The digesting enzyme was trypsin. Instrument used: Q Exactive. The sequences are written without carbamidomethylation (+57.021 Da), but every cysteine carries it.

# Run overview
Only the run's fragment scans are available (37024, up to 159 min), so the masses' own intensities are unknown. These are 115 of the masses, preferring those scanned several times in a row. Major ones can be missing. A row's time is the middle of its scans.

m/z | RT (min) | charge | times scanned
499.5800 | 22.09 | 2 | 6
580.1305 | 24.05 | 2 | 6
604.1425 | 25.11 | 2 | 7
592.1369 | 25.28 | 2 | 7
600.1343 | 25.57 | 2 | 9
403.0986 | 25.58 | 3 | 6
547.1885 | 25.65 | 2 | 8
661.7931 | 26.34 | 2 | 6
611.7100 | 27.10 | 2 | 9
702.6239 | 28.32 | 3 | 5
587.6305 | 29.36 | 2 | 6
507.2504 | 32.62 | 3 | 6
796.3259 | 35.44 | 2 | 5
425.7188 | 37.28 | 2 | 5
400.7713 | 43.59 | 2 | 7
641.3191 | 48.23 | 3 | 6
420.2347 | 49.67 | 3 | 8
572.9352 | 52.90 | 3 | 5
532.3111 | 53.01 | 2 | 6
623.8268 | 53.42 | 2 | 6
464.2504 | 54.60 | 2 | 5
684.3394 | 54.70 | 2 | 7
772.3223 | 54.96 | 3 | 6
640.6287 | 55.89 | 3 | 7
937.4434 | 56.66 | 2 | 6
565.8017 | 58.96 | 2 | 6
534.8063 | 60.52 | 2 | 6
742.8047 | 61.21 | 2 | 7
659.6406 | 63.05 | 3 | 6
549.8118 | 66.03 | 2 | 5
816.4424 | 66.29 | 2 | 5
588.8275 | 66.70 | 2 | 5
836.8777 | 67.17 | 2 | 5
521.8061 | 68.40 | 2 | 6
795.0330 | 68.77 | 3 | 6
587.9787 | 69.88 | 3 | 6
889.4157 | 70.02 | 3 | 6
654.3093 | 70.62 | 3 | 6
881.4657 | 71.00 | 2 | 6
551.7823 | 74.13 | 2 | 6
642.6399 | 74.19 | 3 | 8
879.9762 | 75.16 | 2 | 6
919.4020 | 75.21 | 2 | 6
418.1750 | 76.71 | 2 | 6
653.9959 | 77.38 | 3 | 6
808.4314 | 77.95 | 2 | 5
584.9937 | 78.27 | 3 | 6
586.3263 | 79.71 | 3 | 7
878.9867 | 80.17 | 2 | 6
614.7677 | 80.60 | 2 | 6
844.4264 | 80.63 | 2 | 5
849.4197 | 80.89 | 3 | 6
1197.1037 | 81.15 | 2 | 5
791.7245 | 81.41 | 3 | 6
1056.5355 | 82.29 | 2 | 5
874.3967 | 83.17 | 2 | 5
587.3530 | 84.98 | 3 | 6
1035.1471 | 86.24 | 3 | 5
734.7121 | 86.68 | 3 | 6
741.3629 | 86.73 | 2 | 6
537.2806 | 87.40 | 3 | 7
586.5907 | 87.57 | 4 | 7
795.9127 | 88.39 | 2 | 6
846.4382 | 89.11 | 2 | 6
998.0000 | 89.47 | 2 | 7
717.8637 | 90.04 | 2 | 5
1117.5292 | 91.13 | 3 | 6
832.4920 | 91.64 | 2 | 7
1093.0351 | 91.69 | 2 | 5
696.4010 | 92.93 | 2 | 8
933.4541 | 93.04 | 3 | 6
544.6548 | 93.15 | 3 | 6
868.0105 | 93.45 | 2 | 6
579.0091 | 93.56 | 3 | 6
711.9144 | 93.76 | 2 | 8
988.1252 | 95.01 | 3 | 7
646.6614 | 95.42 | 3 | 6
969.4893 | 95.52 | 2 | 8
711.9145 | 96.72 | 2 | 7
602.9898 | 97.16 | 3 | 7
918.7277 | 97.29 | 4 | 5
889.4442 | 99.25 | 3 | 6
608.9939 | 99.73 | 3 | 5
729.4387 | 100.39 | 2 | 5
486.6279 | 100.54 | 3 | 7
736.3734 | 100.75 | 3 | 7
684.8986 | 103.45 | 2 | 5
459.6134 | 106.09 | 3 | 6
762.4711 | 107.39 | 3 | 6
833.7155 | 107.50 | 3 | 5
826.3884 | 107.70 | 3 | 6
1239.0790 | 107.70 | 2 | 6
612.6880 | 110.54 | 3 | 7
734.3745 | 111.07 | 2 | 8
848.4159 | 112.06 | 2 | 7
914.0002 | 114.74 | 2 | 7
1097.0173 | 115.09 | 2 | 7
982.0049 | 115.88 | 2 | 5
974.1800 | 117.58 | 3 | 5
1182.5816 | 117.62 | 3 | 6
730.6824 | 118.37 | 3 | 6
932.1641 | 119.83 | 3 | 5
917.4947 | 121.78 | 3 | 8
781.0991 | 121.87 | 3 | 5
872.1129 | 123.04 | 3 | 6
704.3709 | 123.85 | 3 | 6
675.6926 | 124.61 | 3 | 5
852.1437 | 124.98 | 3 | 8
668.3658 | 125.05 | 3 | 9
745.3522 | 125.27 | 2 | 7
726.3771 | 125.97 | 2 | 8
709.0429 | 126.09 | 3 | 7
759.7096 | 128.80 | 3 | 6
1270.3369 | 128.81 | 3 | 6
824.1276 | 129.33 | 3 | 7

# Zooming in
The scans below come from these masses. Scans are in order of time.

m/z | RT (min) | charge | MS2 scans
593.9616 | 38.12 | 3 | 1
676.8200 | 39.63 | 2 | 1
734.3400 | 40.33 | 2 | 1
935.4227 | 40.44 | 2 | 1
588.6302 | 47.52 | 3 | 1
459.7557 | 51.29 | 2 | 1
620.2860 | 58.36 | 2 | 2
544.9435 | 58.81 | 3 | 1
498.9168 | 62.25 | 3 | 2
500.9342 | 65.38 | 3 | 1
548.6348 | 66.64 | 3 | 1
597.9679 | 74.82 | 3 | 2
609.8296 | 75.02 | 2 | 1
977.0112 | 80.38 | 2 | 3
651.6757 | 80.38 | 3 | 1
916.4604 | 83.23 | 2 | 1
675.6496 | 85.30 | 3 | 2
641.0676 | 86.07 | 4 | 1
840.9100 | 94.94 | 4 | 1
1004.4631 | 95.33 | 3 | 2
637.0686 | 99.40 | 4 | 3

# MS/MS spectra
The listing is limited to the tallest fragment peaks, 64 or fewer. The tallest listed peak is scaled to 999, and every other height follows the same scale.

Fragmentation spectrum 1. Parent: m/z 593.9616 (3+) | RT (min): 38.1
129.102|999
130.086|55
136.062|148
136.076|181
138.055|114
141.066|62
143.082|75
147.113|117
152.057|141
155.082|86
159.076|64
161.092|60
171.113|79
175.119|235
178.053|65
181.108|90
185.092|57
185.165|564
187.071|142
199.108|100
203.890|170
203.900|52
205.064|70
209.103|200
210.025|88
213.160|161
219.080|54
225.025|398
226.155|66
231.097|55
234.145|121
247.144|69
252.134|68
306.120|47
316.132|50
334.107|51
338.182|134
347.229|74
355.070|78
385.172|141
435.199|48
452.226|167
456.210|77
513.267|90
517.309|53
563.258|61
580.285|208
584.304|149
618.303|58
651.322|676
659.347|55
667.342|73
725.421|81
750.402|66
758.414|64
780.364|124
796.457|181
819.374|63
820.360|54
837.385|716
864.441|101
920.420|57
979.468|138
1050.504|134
Ions assigned:
  175.119 y1 +R
  338.182 y2 +Y
  452.226 y3 +N
  580.285 y4 +Q
  651.322 y5 +A
  780.364 y6 +E
  837.385 y7 +G
  213.160 b2 +LV
  725.421 b7
  796.457 b8 +A
  435.199 y3-NH3
  563.258 y4-NH3
  819.374 y7-H2O
  820.360 y7-NH3
  920.420 y8-CH4SO
  185.165 a2
  159.076 internal AD-CO
  171.113 internal PT-CO
  187.071 internal AD
  199.108 internal PT
  205.064 internal M[Oxidation]G
  219.080 internal AM[Oxidation]
  226.155 internal KP
  334.107 internal DAM[Oxidation]
  385.172 internal PTAD
  456.210 internal PTADA
  136.076 Y immonium
Suggested sequence: LVKPTADAM[Oxidation]GEAQNYR
Confidence: very strong

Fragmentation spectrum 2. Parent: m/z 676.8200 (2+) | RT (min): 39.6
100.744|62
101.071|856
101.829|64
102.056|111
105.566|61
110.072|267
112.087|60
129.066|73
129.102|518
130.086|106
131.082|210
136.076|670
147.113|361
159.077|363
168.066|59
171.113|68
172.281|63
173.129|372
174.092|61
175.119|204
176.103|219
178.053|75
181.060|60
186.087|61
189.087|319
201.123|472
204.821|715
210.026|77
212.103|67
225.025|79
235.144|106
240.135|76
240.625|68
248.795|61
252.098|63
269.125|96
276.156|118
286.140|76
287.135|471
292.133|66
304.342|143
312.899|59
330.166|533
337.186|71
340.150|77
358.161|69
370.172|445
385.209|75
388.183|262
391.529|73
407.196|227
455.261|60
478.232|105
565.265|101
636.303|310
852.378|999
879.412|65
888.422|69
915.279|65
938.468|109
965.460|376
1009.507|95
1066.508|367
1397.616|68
Ions assigned:
  147.113 y1 +K
  276.156 y2 +E
  407.196 y3 +M
  478.232 y4 +A
  565.265 y5 +S
  636.303 y6 +A
  852.378 y8 +SE
  965.460 y9 +I
  1066.508 y10 +T
  159.077 b2 +TG
  287.135 b3 +Q
  388.183 b4 +T
  129.102 y1-H2O
  130.086 y1-NH3
  269.125 b3-H2O
  370.172 b4-H2O
  131.082 a2
  330.166 internal ISE
  101.071 Q immonium
  102.056 E immonium
Suggested sequence: TGQTISEASAMEK
Confidence: very strong

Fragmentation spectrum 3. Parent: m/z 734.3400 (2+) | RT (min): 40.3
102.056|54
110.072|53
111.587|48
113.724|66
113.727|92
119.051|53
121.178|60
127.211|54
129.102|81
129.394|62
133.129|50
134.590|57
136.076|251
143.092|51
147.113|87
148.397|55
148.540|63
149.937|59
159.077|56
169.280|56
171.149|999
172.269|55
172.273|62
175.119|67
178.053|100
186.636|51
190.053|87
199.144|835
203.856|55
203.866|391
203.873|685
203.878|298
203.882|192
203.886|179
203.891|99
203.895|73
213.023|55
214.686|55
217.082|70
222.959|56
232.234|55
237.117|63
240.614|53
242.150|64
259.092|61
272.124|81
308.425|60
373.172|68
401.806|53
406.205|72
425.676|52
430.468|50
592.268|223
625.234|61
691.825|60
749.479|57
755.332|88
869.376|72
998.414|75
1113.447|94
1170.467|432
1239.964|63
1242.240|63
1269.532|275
Ions assigned:
  175.119 y1 +R
  406.205 y4 +GSS
  592.268 y6 +GE
  755.332 y7 +Y
  869.376 y8 +N
  998.414 y9 +E
  1113.447 y10 +D
  1170.467 y11 +G
  1269.532 y12 +V
  199.144 b2 +VV
  171.149 a2
  272.124 internal VGD
  102.056 E immonium
  136.076 Y immonium
Suggested sequence: VVVGDENYGEGSSR
Confidence: very strong

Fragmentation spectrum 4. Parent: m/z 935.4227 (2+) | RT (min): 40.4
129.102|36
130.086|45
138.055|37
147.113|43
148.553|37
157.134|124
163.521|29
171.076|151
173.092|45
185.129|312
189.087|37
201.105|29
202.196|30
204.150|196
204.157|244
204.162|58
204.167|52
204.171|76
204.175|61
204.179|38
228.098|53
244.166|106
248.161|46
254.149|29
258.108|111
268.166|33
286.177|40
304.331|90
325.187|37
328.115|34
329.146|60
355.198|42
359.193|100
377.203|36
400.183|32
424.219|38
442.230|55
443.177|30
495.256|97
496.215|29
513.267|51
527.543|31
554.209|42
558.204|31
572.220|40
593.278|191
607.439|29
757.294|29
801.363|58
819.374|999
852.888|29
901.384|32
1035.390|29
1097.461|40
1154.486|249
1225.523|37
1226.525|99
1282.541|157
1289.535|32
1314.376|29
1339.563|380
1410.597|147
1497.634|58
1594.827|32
Ions assigned:
  147.113 y1 +K
  248.161 y2 +T
  377.203 y3 +E
  593.278 y5 +SE
  819.374 y7 +PE
  1097.461 y9 +YD
  1154.486 y10 +G
  1225.523 y11 +A
  1282.541 y12 +G
  1339.563 y13 +G
  1410.597 y14 +A
  1497.634 y15 +S
  185.129 b2 +LA
  286.177 b3 +T
  129.102 y1-H2O
  130.086 y1-NH3
  359.193 y3-H2O
  801.363 y7-H2O
  268.166 b3-H2O
  355.198 b4-H2O
  442.230 b5-H2O
  513.267 b6-H2O
  157.134 a2
  171.076 internal TS-H2O
  173.092 internal AT
  189.087 internal TS
  443.177 internal PESE
  572.220 internal PESEE
Suggested sequence: LATSSAGGAGYDPESEETK
Confidence: very strong

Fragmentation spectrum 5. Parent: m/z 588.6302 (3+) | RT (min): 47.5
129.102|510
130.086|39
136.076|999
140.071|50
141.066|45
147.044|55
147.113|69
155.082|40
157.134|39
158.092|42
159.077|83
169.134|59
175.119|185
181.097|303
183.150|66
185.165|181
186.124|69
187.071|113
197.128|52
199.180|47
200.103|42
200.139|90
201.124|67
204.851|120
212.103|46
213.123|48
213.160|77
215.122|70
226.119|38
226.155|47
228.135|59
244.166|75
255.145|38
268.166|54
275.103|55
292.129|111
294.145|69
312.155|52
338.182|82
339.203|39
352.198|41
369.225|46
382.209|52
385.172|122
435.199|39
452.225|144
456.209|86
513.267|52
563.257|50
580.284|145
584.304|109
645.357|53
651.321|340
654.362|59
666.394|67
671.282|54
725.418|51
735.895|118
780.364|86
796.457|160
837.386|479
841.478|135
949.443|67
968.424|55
Compared with scan 1, this peptide measures about 15.99 Da lighter. The peaks in common include scan 1's b8, y1, y2, y3, y4, y5, y6 and y7.
Ions assigned:
  175.119 y1 +R
  338.182 y2 +Y
  452.225 y3 +N
  580.284 y4 +Q
  651.321 y5 +A
  780.364 y6 +E
  837.386 y7 +G
  968.424 y8 +M
  213.160 b2 +LV
  725.418 b7
  796.457 b8 +A
  158.092 y1-NH3
  435.199 y3-NH3
  563.257 y4-NH3
  185.165 a2
  159.077 internal AD-CO
  187.071 internal AD
  200.103 internal AQ
  226.155 internal KP
  385.172 internal PTAD
  456.209 internal PTADA
  136.076 Y immonium
Suggested sequence: LVKPTADAMGEAQNYR
Confidence: very strong

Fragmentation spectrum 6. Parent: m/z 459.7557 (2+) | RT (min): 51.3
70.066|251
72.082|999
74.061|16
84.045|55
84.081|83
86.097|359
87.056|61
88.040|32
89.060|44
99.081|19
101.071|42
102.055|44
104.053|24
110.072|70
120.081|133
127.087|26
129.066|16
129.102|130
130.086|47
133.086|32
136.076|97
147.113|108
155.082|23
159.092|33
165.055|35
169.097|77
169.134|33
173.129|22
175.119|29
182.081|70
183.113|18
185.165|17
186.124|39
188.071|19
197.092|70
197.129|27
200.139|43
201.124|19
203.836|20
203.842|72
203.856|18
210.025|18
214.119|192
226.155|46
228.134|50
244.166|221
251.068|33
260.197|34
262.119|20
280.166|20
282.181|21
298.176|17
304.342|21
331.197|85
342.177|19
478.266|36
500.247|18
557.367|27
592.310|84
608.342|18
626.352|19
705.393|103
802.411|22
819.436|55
Ions assigned:
  147.113 y1 +K
  244.166 y2 +P
  331.197 y3 +S
  478.266 y4 +F
  592.310 y5 +N
  705.393 y6 +I
  819.436 y7 +N
  214.119 b2 +VN
  129.102 y1-H2O
  130.086 y1-NH3
  226.155 y2-H2O
  802.411 y7-NH3
  197.092 b2-NH3
  186.124 a2
  200.139 internal NI-CO
  228.134 internal NI
  262.119 internal NF
  342.177 internal NIN
  70.066 P immonium
  72.082 V immonium
  84.081 K-NH3 immonium
  86.097 L/I immonium
  87.056 N immonium
  120.081 F immonium
Suggested sequence: VNINFSPK
Confidence: very strong

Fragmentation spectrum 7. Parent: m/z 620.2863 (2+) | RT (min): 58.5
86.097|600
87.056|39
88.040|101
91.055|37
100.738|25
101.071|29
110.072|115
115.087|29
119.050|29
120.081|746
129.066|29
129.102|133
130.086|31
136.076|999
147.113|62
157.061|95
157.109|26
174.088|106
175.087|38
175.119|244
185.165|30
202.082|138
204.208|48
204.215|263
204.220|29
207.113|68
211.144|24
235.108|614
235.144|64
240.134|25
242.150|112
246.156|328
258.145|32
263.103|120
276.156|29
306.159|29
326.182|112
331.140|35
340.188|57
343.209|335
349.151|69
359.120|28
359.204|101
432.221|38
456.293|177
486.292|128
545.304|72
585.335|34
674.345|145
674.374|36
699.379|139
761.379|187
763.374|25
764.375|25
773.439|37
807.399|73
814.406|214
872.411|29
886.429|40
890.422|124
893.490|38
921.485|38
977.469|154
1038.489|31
Ions assigned:
  175.119 y1 +R
  246.156 y2 +A
  343.209 y3 +P
  456.293 y4 +L
  585.335 y5 +E
  699.379 y6 +N
  814.406 y7 +D
  977.469 y8 +Y
  263.103 b2 +DF
  157.109 y1-H2O
  326.182 y3-NH3
  88.040 a1
  235.108 a2
  211.144 internal LP
  340.188 internal ELP
  359.120 internal DNE
  86.097 L/I immonium
  87.056 N immonium
  120.081 F immonium
  136.076 Y immonium
Suggested sequence: DFYDNELPAR
Confidence: very strong
Probably co-isolated: NSFESELADAR (2+), giving b2 202.082, b3 349.151, y4 432.221, y5 545.304, y6 674.345, y7 761.379, y8 890.422

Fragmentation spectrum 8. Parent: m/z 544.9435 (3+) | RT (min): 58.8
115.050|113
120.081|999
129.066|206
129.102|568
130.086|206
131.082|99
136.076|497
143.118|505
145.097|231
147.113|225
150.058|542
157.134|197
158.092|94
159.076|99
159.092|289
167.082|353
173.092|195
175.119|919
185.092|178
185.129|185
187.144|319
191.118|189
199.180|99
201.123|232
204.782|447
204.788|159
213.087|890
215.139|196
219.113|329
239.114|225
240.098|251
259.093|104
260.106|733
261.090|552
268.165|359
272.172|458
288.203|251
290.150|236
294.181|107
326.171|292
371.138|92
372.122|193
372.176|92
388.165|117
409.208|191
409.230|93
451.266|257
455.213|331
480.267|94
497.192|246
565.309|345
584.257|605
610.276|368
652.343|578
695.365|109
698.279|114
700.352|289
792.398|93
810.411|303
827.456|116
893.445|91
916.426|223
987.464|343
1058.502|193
Ions assigned:
  175.119 y1 +R
  272.172 y2 +P
  409.230 y3 +H
  480.267 y4 +A
  700.352 y6 +GY
  916.426 y8 +SE
  987.464 y9 +A
  1058.502 y10 +A
  173.092 b2 +AT
  158.092 y1-NH3
  268.165 b3-H2O
  145.097 a2
  290.150 internal AAF
  120.081 F immonium
  136.076 Y immonium
Suggested sequence: ATIAAFAASEGYAHPR
Confidence: very strong
Probably co-isolated: GGNMHLITGTSNYLR (3+), giving b2 115.050, y2 288.203, y3 451.266, b5 497.192, y4 565.309, b6 610.276, y5 652.343, y7 810.411

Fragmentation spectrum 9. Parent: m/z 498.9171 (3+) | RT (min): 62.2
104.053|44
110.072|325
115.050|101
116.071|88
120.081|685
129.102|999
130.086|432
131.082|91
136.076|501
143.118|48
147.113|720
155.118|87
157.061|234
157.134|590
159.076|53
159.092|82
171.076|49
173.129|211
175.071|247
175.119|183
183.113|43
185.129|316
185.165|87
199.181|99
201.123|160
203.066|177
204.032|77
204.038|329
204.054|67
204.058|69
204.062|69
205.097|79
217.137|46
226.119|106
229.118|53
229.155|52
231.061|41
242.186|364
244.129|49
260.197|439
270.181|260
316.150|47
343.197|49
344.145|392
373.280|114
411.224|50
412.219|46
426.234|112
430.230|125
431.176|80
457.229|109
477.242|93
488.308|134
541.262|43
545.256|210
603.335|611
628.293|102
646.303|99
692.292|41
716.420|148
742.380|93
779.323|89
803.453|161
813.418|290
Ions assigned:
  147.113 y1 +K
  260.197 y2 +I
  373.280 y3 +I
  488.308 y4 +D
  603.335 y5 +D
  716.420 y6 +L
  803.453 y7 +S
  203.066 b2 +SD
  430.230 b4 +KV
  545.256 b5 +D
  692.292 b6 +M[Oxidation]
  779.323 b7 +S
  129.102 y1-H2O
  130.086 y1-NH3
  242.186 y2-H2O
  412.219 b4-H2O
  628.293 b6-CH4SO
  175.071 a2
  316.150 internal SLD
  343.197 internal DKV
  344.145 internal LDD
  431.176 internal SLDD
  457.229 internal LDDI
  104.053 M immonium
Suggested sequence: SDKVDM[Oxidation]SLDDIIK
Confidence: very strong

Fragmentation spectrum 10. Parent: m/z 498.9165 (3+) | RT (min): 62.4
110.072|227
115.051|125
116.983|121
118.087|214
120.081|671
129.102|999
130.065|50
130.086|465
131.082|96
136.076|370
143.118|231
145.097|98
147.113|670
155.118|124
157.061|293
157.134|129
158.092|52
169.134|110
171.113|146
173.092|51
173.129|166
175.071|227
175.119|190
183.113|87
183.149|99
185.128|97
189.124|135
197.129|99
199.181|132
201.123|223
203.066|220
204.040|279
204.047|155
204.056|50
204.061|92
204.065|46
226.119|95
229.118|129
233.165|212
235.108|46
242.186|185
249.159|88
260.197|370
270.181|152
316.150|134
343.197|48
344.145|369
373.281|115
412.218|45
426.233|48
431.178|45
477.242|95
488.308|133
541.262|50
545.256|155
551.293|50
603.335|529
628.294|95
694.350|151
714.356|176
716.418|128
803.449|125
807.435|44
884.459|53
The same precursor as scan 9 and at about the same time. The peaks in common include that scan's b5, y1, y2, y3, y4, y5, y6 and y7.
Ions assigned:
  147.113 y1 +K
  260.197 y2 +I
  373.281 y3 +I
  488.308 y4 +D
  603.335 y5 +D
  716.418 y6 +L
  803.449 y7 +S
  203.066 b2 +SD
  545.256 b5 +KVD
  129.102 y1-H2O
  130.086 y1-NH3
  242.186 y2-H2O
  412.218 b4-H2O
  628.294 b6-CH4SO
  175.071 a2
  316.150 internal SLD
  343.197 internal DKV
  344.145 internal LDD
  431.178 internal SLDD
Suggested sequence: SDKVDM[Oxidation]SLDDIIK
Confidence: very strong

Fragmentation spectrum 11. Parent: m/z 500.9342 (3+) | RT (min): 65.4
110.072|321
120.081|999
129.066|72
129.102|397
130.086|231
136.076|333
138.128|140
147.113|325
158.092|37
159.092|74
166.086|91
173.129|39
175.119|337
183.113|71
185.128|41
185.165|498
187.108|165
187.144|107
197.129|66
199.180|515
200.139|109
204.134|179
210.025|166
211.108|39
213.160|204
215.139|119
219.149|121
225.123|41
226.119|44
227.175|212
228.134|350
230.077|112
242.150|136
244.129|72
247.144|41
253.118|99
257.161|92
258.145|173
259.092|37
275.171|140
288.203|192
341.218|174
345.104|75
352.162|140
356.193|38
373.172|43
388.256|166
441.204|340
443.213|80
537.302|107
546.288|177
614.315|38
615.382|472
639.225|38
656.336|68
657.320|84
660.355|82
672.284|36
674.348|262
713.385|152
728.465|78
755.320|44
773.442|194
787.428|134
Ions assigned:
  147.113 y1 +K
  275.171 y2 +Q
  388.256 y3 +L
  615.382 y5 +LN
  728.465 y6 +I
  213.160 b2 +LV
  672.284 b6
  129.102 y1-H2O
  130.086 y1-NH3
  257.161 y2-H2O
  258.145 y2-NH3
  755.320 b7-H2O
  185.165 a2
  341.218 internal ILN
  345.104 internal DND
  356.193 internal NLQ
Suggested sequence: LVDNDDTILNLQK
Confidence: very strong

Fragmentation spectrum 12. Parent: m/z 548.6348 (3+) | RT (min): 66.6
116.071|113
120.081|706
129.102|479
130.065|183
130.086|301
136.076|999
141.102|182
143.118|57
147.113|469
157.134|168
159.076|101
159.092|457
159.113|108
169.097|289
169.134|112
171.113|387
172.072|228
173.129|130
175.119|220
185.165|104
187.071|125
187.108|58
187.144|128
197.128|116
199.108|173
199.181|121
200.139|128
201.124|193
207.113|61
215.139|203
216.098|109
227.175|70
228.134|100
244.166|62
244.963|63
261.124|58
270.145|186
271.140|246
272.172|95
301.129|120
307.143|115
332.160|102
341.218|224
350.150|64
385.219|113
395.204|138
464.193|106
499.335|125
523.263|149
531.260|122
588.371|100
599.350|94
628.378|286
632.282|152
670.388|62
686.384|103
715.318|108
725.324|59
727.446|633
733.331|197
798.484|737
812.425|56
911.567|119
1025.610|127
Ions assigned:
  147.113 y1 +K
  499.335 y4 +RPV
  628.378 y5 +E
  727.446 y6 +V
  798.484 y7 +A
  911.567 y8 +I
  1025.610 y9 +N
  199.108 b2 +TP
  270.145 b3 +A
  733.331 b6 +YWN
  129.102 y1-H2O
  130.086 y1-NH3
  715.318 b6-H2O
  171.113 a2
  141.102 internal PA-CO
  169.097 internal PA
  169.134 internal PV-CO
  197.128 internal PV
  200.139 internal NI-CO
  228.134 internal NI
  301.129 internal WN
  332.160 internal PAY
  350.150 internal YW
  385.219 internal VER
  464.193 internal YWN
  632.282 internal PAYWN
  136.076 Y immonium
  159.092 W immonium
Suggested sequence: TPAYWNIAVERPVK
Confidence: very strong

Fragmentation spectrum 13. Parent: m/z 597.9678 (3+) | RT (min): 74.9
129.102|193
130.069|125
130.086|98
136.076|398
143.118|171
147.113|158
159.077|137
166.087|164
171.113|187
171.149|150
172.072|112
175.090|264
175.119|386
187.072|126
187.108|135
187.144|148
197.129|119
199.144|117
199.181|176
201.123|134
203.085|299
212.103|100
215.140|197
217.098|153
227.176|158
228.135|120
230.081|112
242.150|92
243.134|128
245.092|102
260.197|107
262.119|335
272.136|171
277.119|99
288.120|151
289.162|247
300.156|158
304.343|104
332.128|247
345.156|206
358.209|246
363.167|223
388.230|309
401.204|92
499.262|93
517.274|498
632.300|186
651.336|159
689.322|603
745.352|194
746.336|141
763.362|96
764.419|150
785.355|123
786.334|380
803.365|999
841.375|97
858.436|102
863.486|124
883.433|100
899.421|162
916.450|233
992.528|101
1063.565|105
Ions assigned:
  175.119 y1 +R
  289.162 y2 +N
  388.230 y3 +V
  517.274 y4 +E
  632.300 y5 +D
  689.322 y6 +G
  803.365 y7 +N
  916.450 y8 +L
  262.119 b2 +FN
  363.167 b3 +T
  763.362 b7
  272.136 y2-NH3
  499.262 y4-H2O
  785.355 y7-H2O
  786.334 y7-NH3
  899.421 y8-NH3
  245.092 b2-NH3
  345.156 b3-H2O
  745.352 b7-H2O
  746.336 b7-NH3
  858.436 b8-H2O
  159.077 internal TG
  172.072 internal NG
  187.072 internal GE
  187.144 internal TL-CO
  197.129 internal TL-H2O
  199.181 internal LL-CO
  215.140 internal TL
  227.176 internal LL
  228.135 internal LN
  243.134 internal EL
  288.120 internal TGE
  300.156 internal GEL
  401.204 internal LTGE
Suggested sequence: FNTLTGELLNGDEVNR
Confidence: very strong

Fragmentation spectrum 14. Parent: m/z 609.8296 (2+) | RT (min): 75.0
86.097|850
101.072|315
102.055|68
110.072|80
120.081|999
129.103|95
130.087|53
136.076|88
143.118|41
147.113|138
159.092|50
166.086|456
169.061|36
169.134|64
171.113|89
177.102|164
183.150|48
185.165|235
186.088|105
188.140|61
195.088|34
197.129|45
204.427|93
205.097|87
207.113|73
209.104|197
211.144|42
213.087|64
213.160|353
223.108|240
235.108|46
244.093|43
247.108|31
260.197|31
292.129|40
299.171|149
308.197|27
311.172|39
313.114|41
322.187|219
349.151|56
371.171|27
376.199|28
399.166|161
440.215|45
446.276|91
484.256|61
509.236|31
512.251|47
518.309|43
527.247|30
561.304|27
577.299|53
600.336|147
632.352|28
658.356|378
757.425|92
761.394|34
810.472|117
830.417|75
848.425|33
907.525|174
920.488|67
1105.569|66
Ions assigned:
  147.113 y1 +K
  260.197 y2 +I
  446.276 y3 +W
  757.425 y6 +VPD
  920.488 y7 +Y
  1105.569 y9 +GQ
  171.113 b2 +IG
  299.171 b3 +Q
  561.304 b5 +YV
  658.356 b6 +P
  129.103 y1-H2O
  130.087 y1-NH3
  143.118 a2
  349.151 internal GQY
  399.166 internal PDW
  512.251 internal PDWI
  86.097 L/I immonium
  101.072 Q immonium
  136.076 Y immonium
  159.092 W immonium
Suggested sequence: IGQYVPDWIK
Confidence: very strong

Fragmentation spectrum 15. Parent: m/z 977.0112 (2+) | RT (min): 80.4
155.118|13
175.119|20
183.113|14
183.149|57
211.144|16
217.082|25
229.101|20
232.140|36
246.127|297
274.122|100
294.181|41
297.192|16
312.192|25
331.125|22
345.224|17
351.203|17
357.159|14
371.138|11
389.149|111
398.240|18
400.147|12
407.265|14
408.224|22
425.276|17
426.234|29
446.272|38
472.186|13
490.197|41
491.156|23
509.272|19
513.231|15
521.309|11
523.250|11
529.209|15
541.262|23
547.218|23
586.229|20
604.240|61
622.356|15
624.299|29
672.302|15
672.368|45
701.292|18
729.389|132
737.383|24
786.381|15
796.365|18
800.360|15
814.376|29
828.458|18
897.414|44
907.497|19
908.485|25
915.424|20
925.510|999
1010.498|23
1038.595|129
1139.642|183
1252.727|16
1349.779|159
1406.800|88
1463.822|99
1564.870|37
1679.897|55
Ions assigned:
  175.119 y1 +R
  232.140 y2 +G
  345.224 y3 +L
  446.272 y4 +T
  672.368 y6 +PE
  729.389 y7 +G
  828.458 y8 +V
  925.510 y9 +P
  1038.595 y10 +I
  1139.642 y11 +T
  1252.727 y12 +I
  1349.779 y13 +P
  1406.800 y14 +G
  1463.822 y15 +G
  1564.870 y16 +T
  1679.897 y17 +D
  274.122 b2 +CI
  389.149 b3 +D
  490.197 b4 +T
  547.218 b5 +G
  604.240 b6 +G
  701.292 b7 +P
  814.376 b8 +I
  915.424 b9 +T
  907.497 y9-H2O
  908.485 y9-NH3
  371.138 b3-H2O
  472.186 b4-H2O
  529.209 b5-H2O
  586.229 b6-H2O
  796.365 b8-H2O
  897.414 b9-H2O
  1010.498 b10-H2O
  246.127 a2
  786.381 a8
  183.149 internal PI-CO
  211.144 internal PI
  217.082 internal DT
  294.181 internal PIT-H2O
  312.192 internal PIT
  331.125 internal DTGG
  351.203 internal PVGP
  425.276 internal PITI
Suggested sequence: CIDTGGPITIPVGPETLGR
Confidence: very strong

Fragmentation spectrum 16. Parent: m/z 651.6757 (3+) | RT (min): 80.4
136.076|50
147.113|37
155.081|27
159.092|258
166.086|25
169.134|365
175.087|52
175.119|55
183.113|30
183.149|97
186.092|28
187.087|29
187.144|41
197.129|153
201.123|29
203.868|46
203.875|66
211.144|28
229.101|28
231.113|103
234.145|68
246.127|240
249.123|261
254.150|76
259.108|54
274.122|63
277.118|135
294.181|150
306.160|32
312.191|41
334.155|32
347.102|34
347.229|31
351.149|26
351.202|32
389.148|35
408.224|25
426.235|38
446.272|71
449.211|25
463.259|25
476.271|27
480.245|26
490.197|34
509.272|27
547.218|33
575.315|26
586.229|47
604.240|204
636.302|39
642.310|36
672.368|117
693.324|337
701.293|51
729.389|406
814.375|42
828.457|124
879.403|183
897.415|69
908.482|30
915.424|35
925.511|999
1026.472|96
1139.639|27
The same neutral mass as scan 15, in a different charge state and at about the same time. The peaks in common include scan 15's b9, y1, y4, y6, y7, y8, y9 and y11.
Ions assigned:
  175.119 y1 +R
  446.272 y4 +TLG
  575.315 y5 +E
  672.368 y6 +P
  729.389 y7 +G
  828.457 y8 +V
  925.511 y9 +P
  463.259 y9++
  1139.639 y11 +TI
  274.122 b2 +CI
  389.148 b3 +D
  490.197 b4 +T
  547.218 b5 +G
  604.240 b6 +G
  701.293 b7 +P
  814.375 b8 +I
  915.424 b9 +T
  908.482 y9-NH3
  586.229 b6-H2O
  897.415 b9-H2O
  246.127 a2
  155.081 internal GP
  169.134 internal PV-CO
  183.149 internal PI-CO
  197.129 internal PV
  211.144 internal PI
  254.150 internal PVG
  294.181 internal PIT-H2O
  312.191 internal PIT
  351.202 internal PVGP
  480.245 internal PVGPE
Suggested sequence: CIDTGGPITIPVGPETLGR
Confidence: very strong
Probably co-isolated: EFFWGCELSK (2+), giving y1 147.113, y2 234.145, b2 277.118, y3 347.229, y4 476.271, y5 636.302, y6 693.324, y7 879.403, y8 1026.472

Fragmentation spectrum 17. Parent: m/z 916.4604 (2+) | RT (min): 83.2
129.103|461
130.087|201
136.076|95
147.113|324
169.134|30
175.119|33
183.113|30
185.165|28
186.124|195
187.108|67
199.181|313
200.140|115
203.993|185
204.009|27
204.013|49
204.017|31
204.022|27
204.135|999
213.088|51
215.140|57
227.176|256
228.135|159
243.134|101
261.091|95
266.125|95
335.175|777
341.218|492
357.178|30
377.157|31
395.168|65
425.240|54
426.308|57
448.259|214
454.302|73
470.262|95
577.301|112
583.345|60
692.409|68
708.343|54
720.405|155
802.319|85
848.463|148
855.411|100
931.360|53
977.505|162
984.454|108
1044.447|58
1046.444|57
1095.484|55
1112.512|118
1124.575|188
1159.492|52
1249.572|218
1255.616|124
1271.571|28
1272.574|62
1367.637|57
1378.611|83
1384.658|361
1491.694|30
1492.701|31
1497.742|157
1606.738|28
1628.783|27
Ions assigned:
  147.113 y1 +K
  204.135 y2 +G
  335.175 y3 +M
  448.259 y4 +I
  577.301 y5 +E
  708.343 y6 +M
  855.411 y7 +F
  984.454 y8 +E
  1112.512 y9 +Q
  1249.572 y10 +H
  1378.611 y11 +E
  1491.694 y12 +L
  227.176 b2 +LL
  341.218 b3 +N
  454.302 b4 +L
  583.345 b5 +E
  720.405 b6 +H
  848.463 b7 +Q
  977.505 b8 +E
  1124.575 b9 +F
  1255.616 b10 +M
  1384.658 b11 +E
  1497.742 b12 +I
  1628.783 b13 +M
  129.103 y1-H2O
  130.087 y1-NH3
  186.124 y2-H2O
  187.108 y2-NH3
  1095.484 y9-NH3
  1367.637 b11-NH3
  199.181 a2
  426.308 a4
  692.409 a6
  200.140 internal LN-CO
  215.140 internal LE-CO
  228.135 internal LN
  243.134 internal LE
  261.091 internal ME
  266.125 internal HQ
  357.178 internal NLE
  377.157 internal EHQ-H2O
  395.168 internal EHQ
  470.262 internal LNLE
  1492.701 y12 isotope
Suggested sequence: LLNLEHQEFMEIMGK
Confidence: very strong

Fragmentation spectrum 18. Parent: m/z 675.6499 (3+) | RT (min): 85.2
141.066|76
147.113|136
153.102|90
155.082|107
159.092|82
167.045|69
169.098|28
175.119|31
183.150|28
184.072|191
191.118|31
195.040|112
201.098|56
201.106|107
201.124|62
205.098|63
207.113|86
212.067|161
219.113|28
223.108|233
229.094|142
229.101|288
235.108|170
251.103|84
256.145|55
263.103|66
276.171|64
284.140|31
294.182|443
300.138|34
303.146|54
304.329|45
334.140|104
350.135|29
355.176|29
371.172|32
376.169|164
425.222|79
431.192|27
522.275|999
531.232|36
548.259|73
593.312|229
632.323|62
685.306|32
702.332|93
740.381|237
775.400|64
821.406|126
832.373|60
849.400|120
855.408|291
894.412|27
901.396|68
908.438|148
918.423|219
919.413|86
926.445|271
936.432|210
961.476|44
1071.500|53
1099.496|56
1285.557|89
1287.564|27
Ions assigned:
  147.113 y1 +K
  294.182 y2 +F
  425.222 y3 +M
  522.275 y4 +P
  593.312 y5 +A
  740.381 y6 +F
  855.408 y7 +D
  926.445 y8 +A
  229.094 b2 +NN
  548.259 b4 +YR
  702.332 b6 +PG
  849.400 b7 +F
  936.432 b8 +S
  1099.496 b9 +Y
  1285.557 b11 +AD
  276.171 y2-H2O
  908.438 y8-H2O
  1071.500 y9-H2O
  212.067 b2-NH3
  531.232 b4-NH3
  685.306 b6-NH3
  832.373 b7-NH3
  918.423 b8-H2O
  919.413 b8-NH3
  201.098 a2
  821.406 a7
  155.082 internal PG
  169.098 internal AP
  191.118 internal FA-CO
  201.106 internal PM-CO
  205.098 internal GF
  207.113 internal FS-CO
  219.113 internal FA
  223.108 internal SY-CO
  229.101 internal PM
  235.108 internal FS
  251.103 internal SY
  263.103 internal DF
  300.138 internal APM
  334.140 internal ADF
  350.135 internal YAD
  376.169 internal PMF
  431.192 internal DFAP
Suggested sequence: NNYRPGFSYADFAPMFK
Confidence: very strong

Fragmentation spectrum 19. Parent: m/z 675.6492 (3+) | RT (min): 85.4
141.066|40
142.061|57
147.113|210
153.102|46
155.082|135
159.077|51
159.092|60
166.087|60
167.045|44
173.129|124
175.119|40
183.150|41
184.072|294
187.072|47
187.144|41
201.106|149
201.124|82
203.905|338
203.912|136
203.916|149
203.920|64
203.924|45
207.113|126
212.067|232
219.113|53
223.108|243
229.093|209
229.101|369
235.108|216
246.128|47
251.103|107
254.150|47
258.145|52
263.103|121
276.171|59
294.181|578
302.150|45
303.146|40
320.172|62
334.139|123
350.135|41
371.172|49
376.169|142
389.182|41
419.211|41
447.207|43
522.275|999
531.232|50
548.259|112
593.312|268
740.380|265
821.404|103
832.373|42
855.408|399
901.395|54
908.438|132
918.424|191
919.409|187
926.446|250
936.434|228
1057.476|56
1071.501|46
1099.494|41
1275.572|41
Same precursor as scan 18 and at about the same time. Shared peaks include that scan's b9, y1, y2, y4, y5, y6, y7 and y8.
Ions assigned:
  147.113 y1 +K
  294.181 y2 +F
  522.275 y4 +PM
  593.312 y5 +A
  740.380 y6 +F
  855.408 y7 +D
  926.446 y8 +A
  229.093 b2 +NN
  548.259 b4 +YR
  936.434 b8
  1099.494 b9 +Y
  276.171 y2-H2O
  908.438 y8-H2O
  1071.501 y9-H2O
  212.067 b2-NH3
  531.232 b4-NH3
  832.373 b7-NH3
  918.424 b8-H2O
  919.409 b8-NH3
  155.082 internal PG
  159.077 internal AD-CO
  187.072 internal AD
  201.106 internal PM-CO
  207.113 internal FS-CO
  219.113 internal FA
  223.108 internal SY-CO
  229.101 internal PM
  235.108 internal FS
  251.103 internal SY
  263.103 internal DF
  302.150 internal PGF
  320.172 internal YR
  334.139 internal ADF
  350.135 internal YAD
  376.169 internal PMF
  389.182 internal PGFS
  447.207 internal FAPM
Suggested sequence: NNYRPGFSYADFAPMFK
Confidence: very strong

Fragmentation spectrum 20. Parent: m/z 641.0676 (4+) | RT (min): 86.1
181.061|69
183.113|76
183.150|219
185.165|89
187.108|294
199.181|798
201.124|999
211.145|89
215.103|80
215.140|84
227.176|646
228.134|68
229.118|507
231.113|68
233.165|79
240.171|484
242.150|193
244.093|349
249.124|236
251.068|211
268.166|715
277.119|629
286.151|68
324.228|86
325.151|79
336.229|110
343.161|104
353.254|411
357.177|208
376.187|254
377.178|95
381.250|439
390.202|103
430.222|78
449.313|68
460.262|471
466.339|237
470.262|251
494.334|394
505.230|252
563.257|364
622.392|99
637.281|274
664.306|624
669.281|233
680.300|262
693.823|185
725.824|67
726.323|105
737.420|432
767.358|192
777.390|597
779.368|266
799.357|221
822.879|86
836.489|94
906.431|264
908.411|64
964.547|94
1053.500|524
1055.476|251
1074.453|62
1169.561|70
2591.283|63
Ions assigned:
  460.262 y3 +RER
  669.281 y10++
  725.824 y11++ +L
  799.357 y12++ +F
  268.166 b3 +GPI
  381.250 b4 +L
  494.334 b5 +L
  622.392 b6 +Q
  737.420 b7 +D
  836.489 b8 +V
  964.547 b9 +Q
  286.151 y2-H2O
  637.281 y10-CH4SO++
  693.823 y11-CH4SO++
  767.358 y12-CH4SO++
  240.171 a3
  353.254 a4
  466.339 a5
  324.228 internal PIL
  343.161 internal QDV
  357.177 internal LQD
  376.187 internal FLD
  470.262 internal LLQD
  505.230 internal FLDE
  726.323 y11++ isotope
Suggested sequence: GPILLQDVQFLDEM[Oxidation]SHFDRER
Confidence: very strong

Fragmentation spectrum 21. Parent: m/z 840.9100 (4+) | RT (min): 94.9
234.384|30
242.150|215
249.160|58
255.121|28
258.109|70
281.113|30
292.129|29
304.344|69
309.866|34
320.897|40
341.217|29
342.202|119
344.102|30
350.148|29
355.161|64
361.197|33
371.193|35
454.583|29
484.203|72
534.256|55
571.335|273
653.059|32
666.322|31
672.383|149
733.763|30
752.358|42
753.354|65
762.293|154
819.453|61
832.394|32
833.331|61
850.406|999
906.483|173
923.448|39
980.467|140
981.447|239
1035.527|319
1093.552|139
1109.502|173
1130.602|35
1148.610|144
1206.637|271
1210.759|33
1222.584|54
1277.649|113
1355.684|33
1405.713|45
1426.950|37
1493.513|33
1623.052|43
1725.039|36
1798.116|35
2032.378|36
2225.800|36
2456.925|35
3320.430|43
Ions assigned:
  666.322 y5
  753.354 y6 +S
  850.406 y7 +P
  981.447 y8 +M
  1109.502 y9 +Q
  1222.584 y10 +I
  342.202 b3 +LLD
  923.448 b8
  1093.552 b10 +LG
  1206.637 b11 +I
  832.394 y7-H2O
  242.150 internal IQ
  258.109 internal EQ
  341.217 internal VIQ
  355.161 internal PEQ
  484.203 internal PEQE
  762.293 internal PEQEYD
Suggested sequence: LLDIDSEHLGIPEQEYDAVIQMPSSEFQR at M+1
Confidence: strong

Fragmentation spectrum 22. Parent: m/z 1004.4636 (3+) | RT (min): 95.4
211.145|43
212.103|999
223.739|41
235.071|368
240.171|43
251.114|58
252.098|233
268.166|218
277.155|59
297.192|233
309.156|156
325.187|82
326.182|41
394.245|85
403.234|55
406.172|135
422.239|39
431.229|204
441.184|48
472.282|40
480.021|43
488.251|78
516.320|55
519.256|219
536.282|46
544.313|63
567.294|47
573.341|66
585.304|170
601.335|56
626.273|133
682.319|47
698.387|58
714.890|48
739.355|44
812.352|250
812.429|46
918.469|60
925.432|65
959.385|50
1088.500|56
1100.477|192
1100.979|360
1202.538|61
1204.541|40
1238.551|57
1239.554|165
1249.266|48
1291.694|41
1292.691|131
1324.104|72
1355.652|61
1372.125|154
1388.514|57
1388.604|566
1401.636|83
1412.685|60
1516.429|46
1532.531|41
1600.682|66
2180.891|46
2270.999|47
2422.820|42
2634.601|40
Ions assigned:
  626.273 y4
  739.355 y5 +L
  925.432 y6 +W
  1202.538 y8 +YN
  1388.604 y10 +GE
  1600.682 y12 +PD
  1100.477 y16++
  1238.551 y18++ +YI
  1372.125 y21++ +PGL
  212.103 b2 +NP
  536.282 b6
  812.429 b8 +YI
  251.114 b3-H2O
  252.098 b3-NH3
  406.172 b5-NH3
  519.256 b6-NH3
  682.319 b7-NH3
  211.145 internal IP
  268.166 internal PGL
  277.155 internal LY
  309.156 internal PGPG
  325.187 internal GPGL
  422.239 internal PGPGL
  431.229 internal PGLY
  544.313 internal PGLYI
  585.304 internal PGPGLY
  812.352 internal PWCRPD
  1100.979 y16++ isotope
Suggested sequence: NPGPGLYIPWCRPDGEYNWLQCYR
Confidence: strong

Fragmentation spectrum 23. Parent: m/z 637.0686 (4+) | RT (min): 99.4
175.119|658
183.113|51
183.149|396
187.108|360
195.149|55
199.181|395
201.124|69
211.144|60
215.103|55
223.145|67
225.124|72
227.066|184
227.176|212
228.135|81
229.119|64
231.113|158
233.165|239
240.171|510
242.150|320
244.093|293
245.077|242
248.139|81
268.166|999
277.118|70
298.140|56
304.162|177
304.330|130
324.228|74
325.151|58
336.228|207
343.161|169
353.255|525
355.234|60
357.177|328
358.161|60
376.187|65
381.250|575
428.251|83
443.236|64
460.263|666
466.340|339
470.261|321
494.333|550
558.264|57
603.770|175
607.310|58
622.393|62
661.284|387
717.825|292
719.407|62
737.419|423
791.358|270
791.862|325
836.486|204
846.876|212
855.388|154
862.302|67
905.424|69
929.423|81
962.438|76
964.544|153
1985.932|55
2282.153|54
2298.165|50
Compared with scan 20, the neutral mass is about 16.00 Da lighter. Recurring here: that scan's b3, b4, b5, b6, b7, b8, b9 and y3. Shifted by that mass, divided by the ion's charge: scan 20's y10++ to 661.284, y11++ to 717.825, y12++ to 791.358.
Ions assigned:
  175.119 y1 +R
  304.162 y2 +E
  460.263 y3 +R
  603.770 y9++
  661.284 y10++ +D
  717.825 y11++ +L
  791.358 y12++ +F
  855.388 y13++ +Q
  962.438 y15++ +DV
  268.166 b3 +GPI
  381.250 b4 +L
  494.333 b5 +L
  622.393 b6 +Q
  737.419 b7 +D
  836.486 b8 +V
  964.544 b9 +Q
  443.236 y3-NH3
  558.264 y4-NH3
  929.423 y7-NH3
  846.876 y13-NH3++
  719.407 b7-H2O
  240.171 a3
  353.255 a4
  466.340 a5
  183.149 internal PI-CO
  187.108 internal DV-CO
  199.181 internal IL-CO
  201.124 internal LD-CO
  211.144 internal PI
  215.103 internal DV
  227.066 internal DE-H2O
  227.176 internal IL
  228.135 internal VQ
  229.119 internal LD
  242.150 internal LQ
  244.093 internal QD
  245.077 internal DE
  324.228 internal PIL
  343.161 internal QDV
  355.234 internal LLQ
  357.177 internal LQD
  358.161 internal LDE
  376.187 internal FLD
  470.261 internal LLQD
  791.862 y12++ isotope
Suggested sequence: GPILLQDVQFLDEMSHFDRER
Confidence: very strong

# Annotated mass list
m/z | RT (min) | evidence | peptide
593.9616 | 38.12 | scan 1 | LVKPTADAM[Oxidation]GEAQNYR
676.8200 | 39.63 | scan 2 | TGQTISEASAMEK
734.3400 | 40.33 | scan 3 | VVVGDENYGEGSSR
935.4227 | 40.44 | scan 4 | LATSSAGGAGYDPESEETK
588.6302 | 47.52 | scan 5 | LVKPTADAMGEAQNYR
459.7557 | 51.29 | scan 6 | VNINFSPK
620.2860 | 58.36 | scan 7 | DFYDNELPAR
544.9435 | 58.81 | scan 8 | ATIAAFAASEGYAHPR
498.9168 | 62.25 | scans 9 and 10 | SDKVDM[Oxidation]SLDDIIK
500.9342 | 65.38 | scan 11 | LVDNDDTILNLQK
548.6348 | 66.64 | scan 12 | TPAYWNIAVERPVK
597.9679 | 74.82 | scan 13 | FNTLTGELLNGDEVNR
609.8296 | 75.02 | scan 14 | IGQYVPDWIK
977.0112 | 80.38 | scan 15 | CIDTGGPITIPVGPETLGR
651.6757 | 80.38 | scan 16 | CIDTGGPITIPVGPETLGR
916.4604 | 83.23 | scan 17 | LLNLEHQEFMEIMGK
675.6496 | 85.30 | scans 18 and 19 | NNYRPGFSYADFAPMFK
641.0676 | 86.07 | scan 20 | GPILLQDVQFLDEM[Oxidation]SHFDRER
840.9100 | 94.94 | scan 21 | LLDIDSEHLGIPEQEYDAVIQMPSSEFQR at M+1
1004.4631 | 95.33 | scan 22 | NPGPGLYIPWCRPDGEYNWLQCYR
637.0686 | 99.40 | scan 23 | GPILLQDVQFLDEMSHFDRER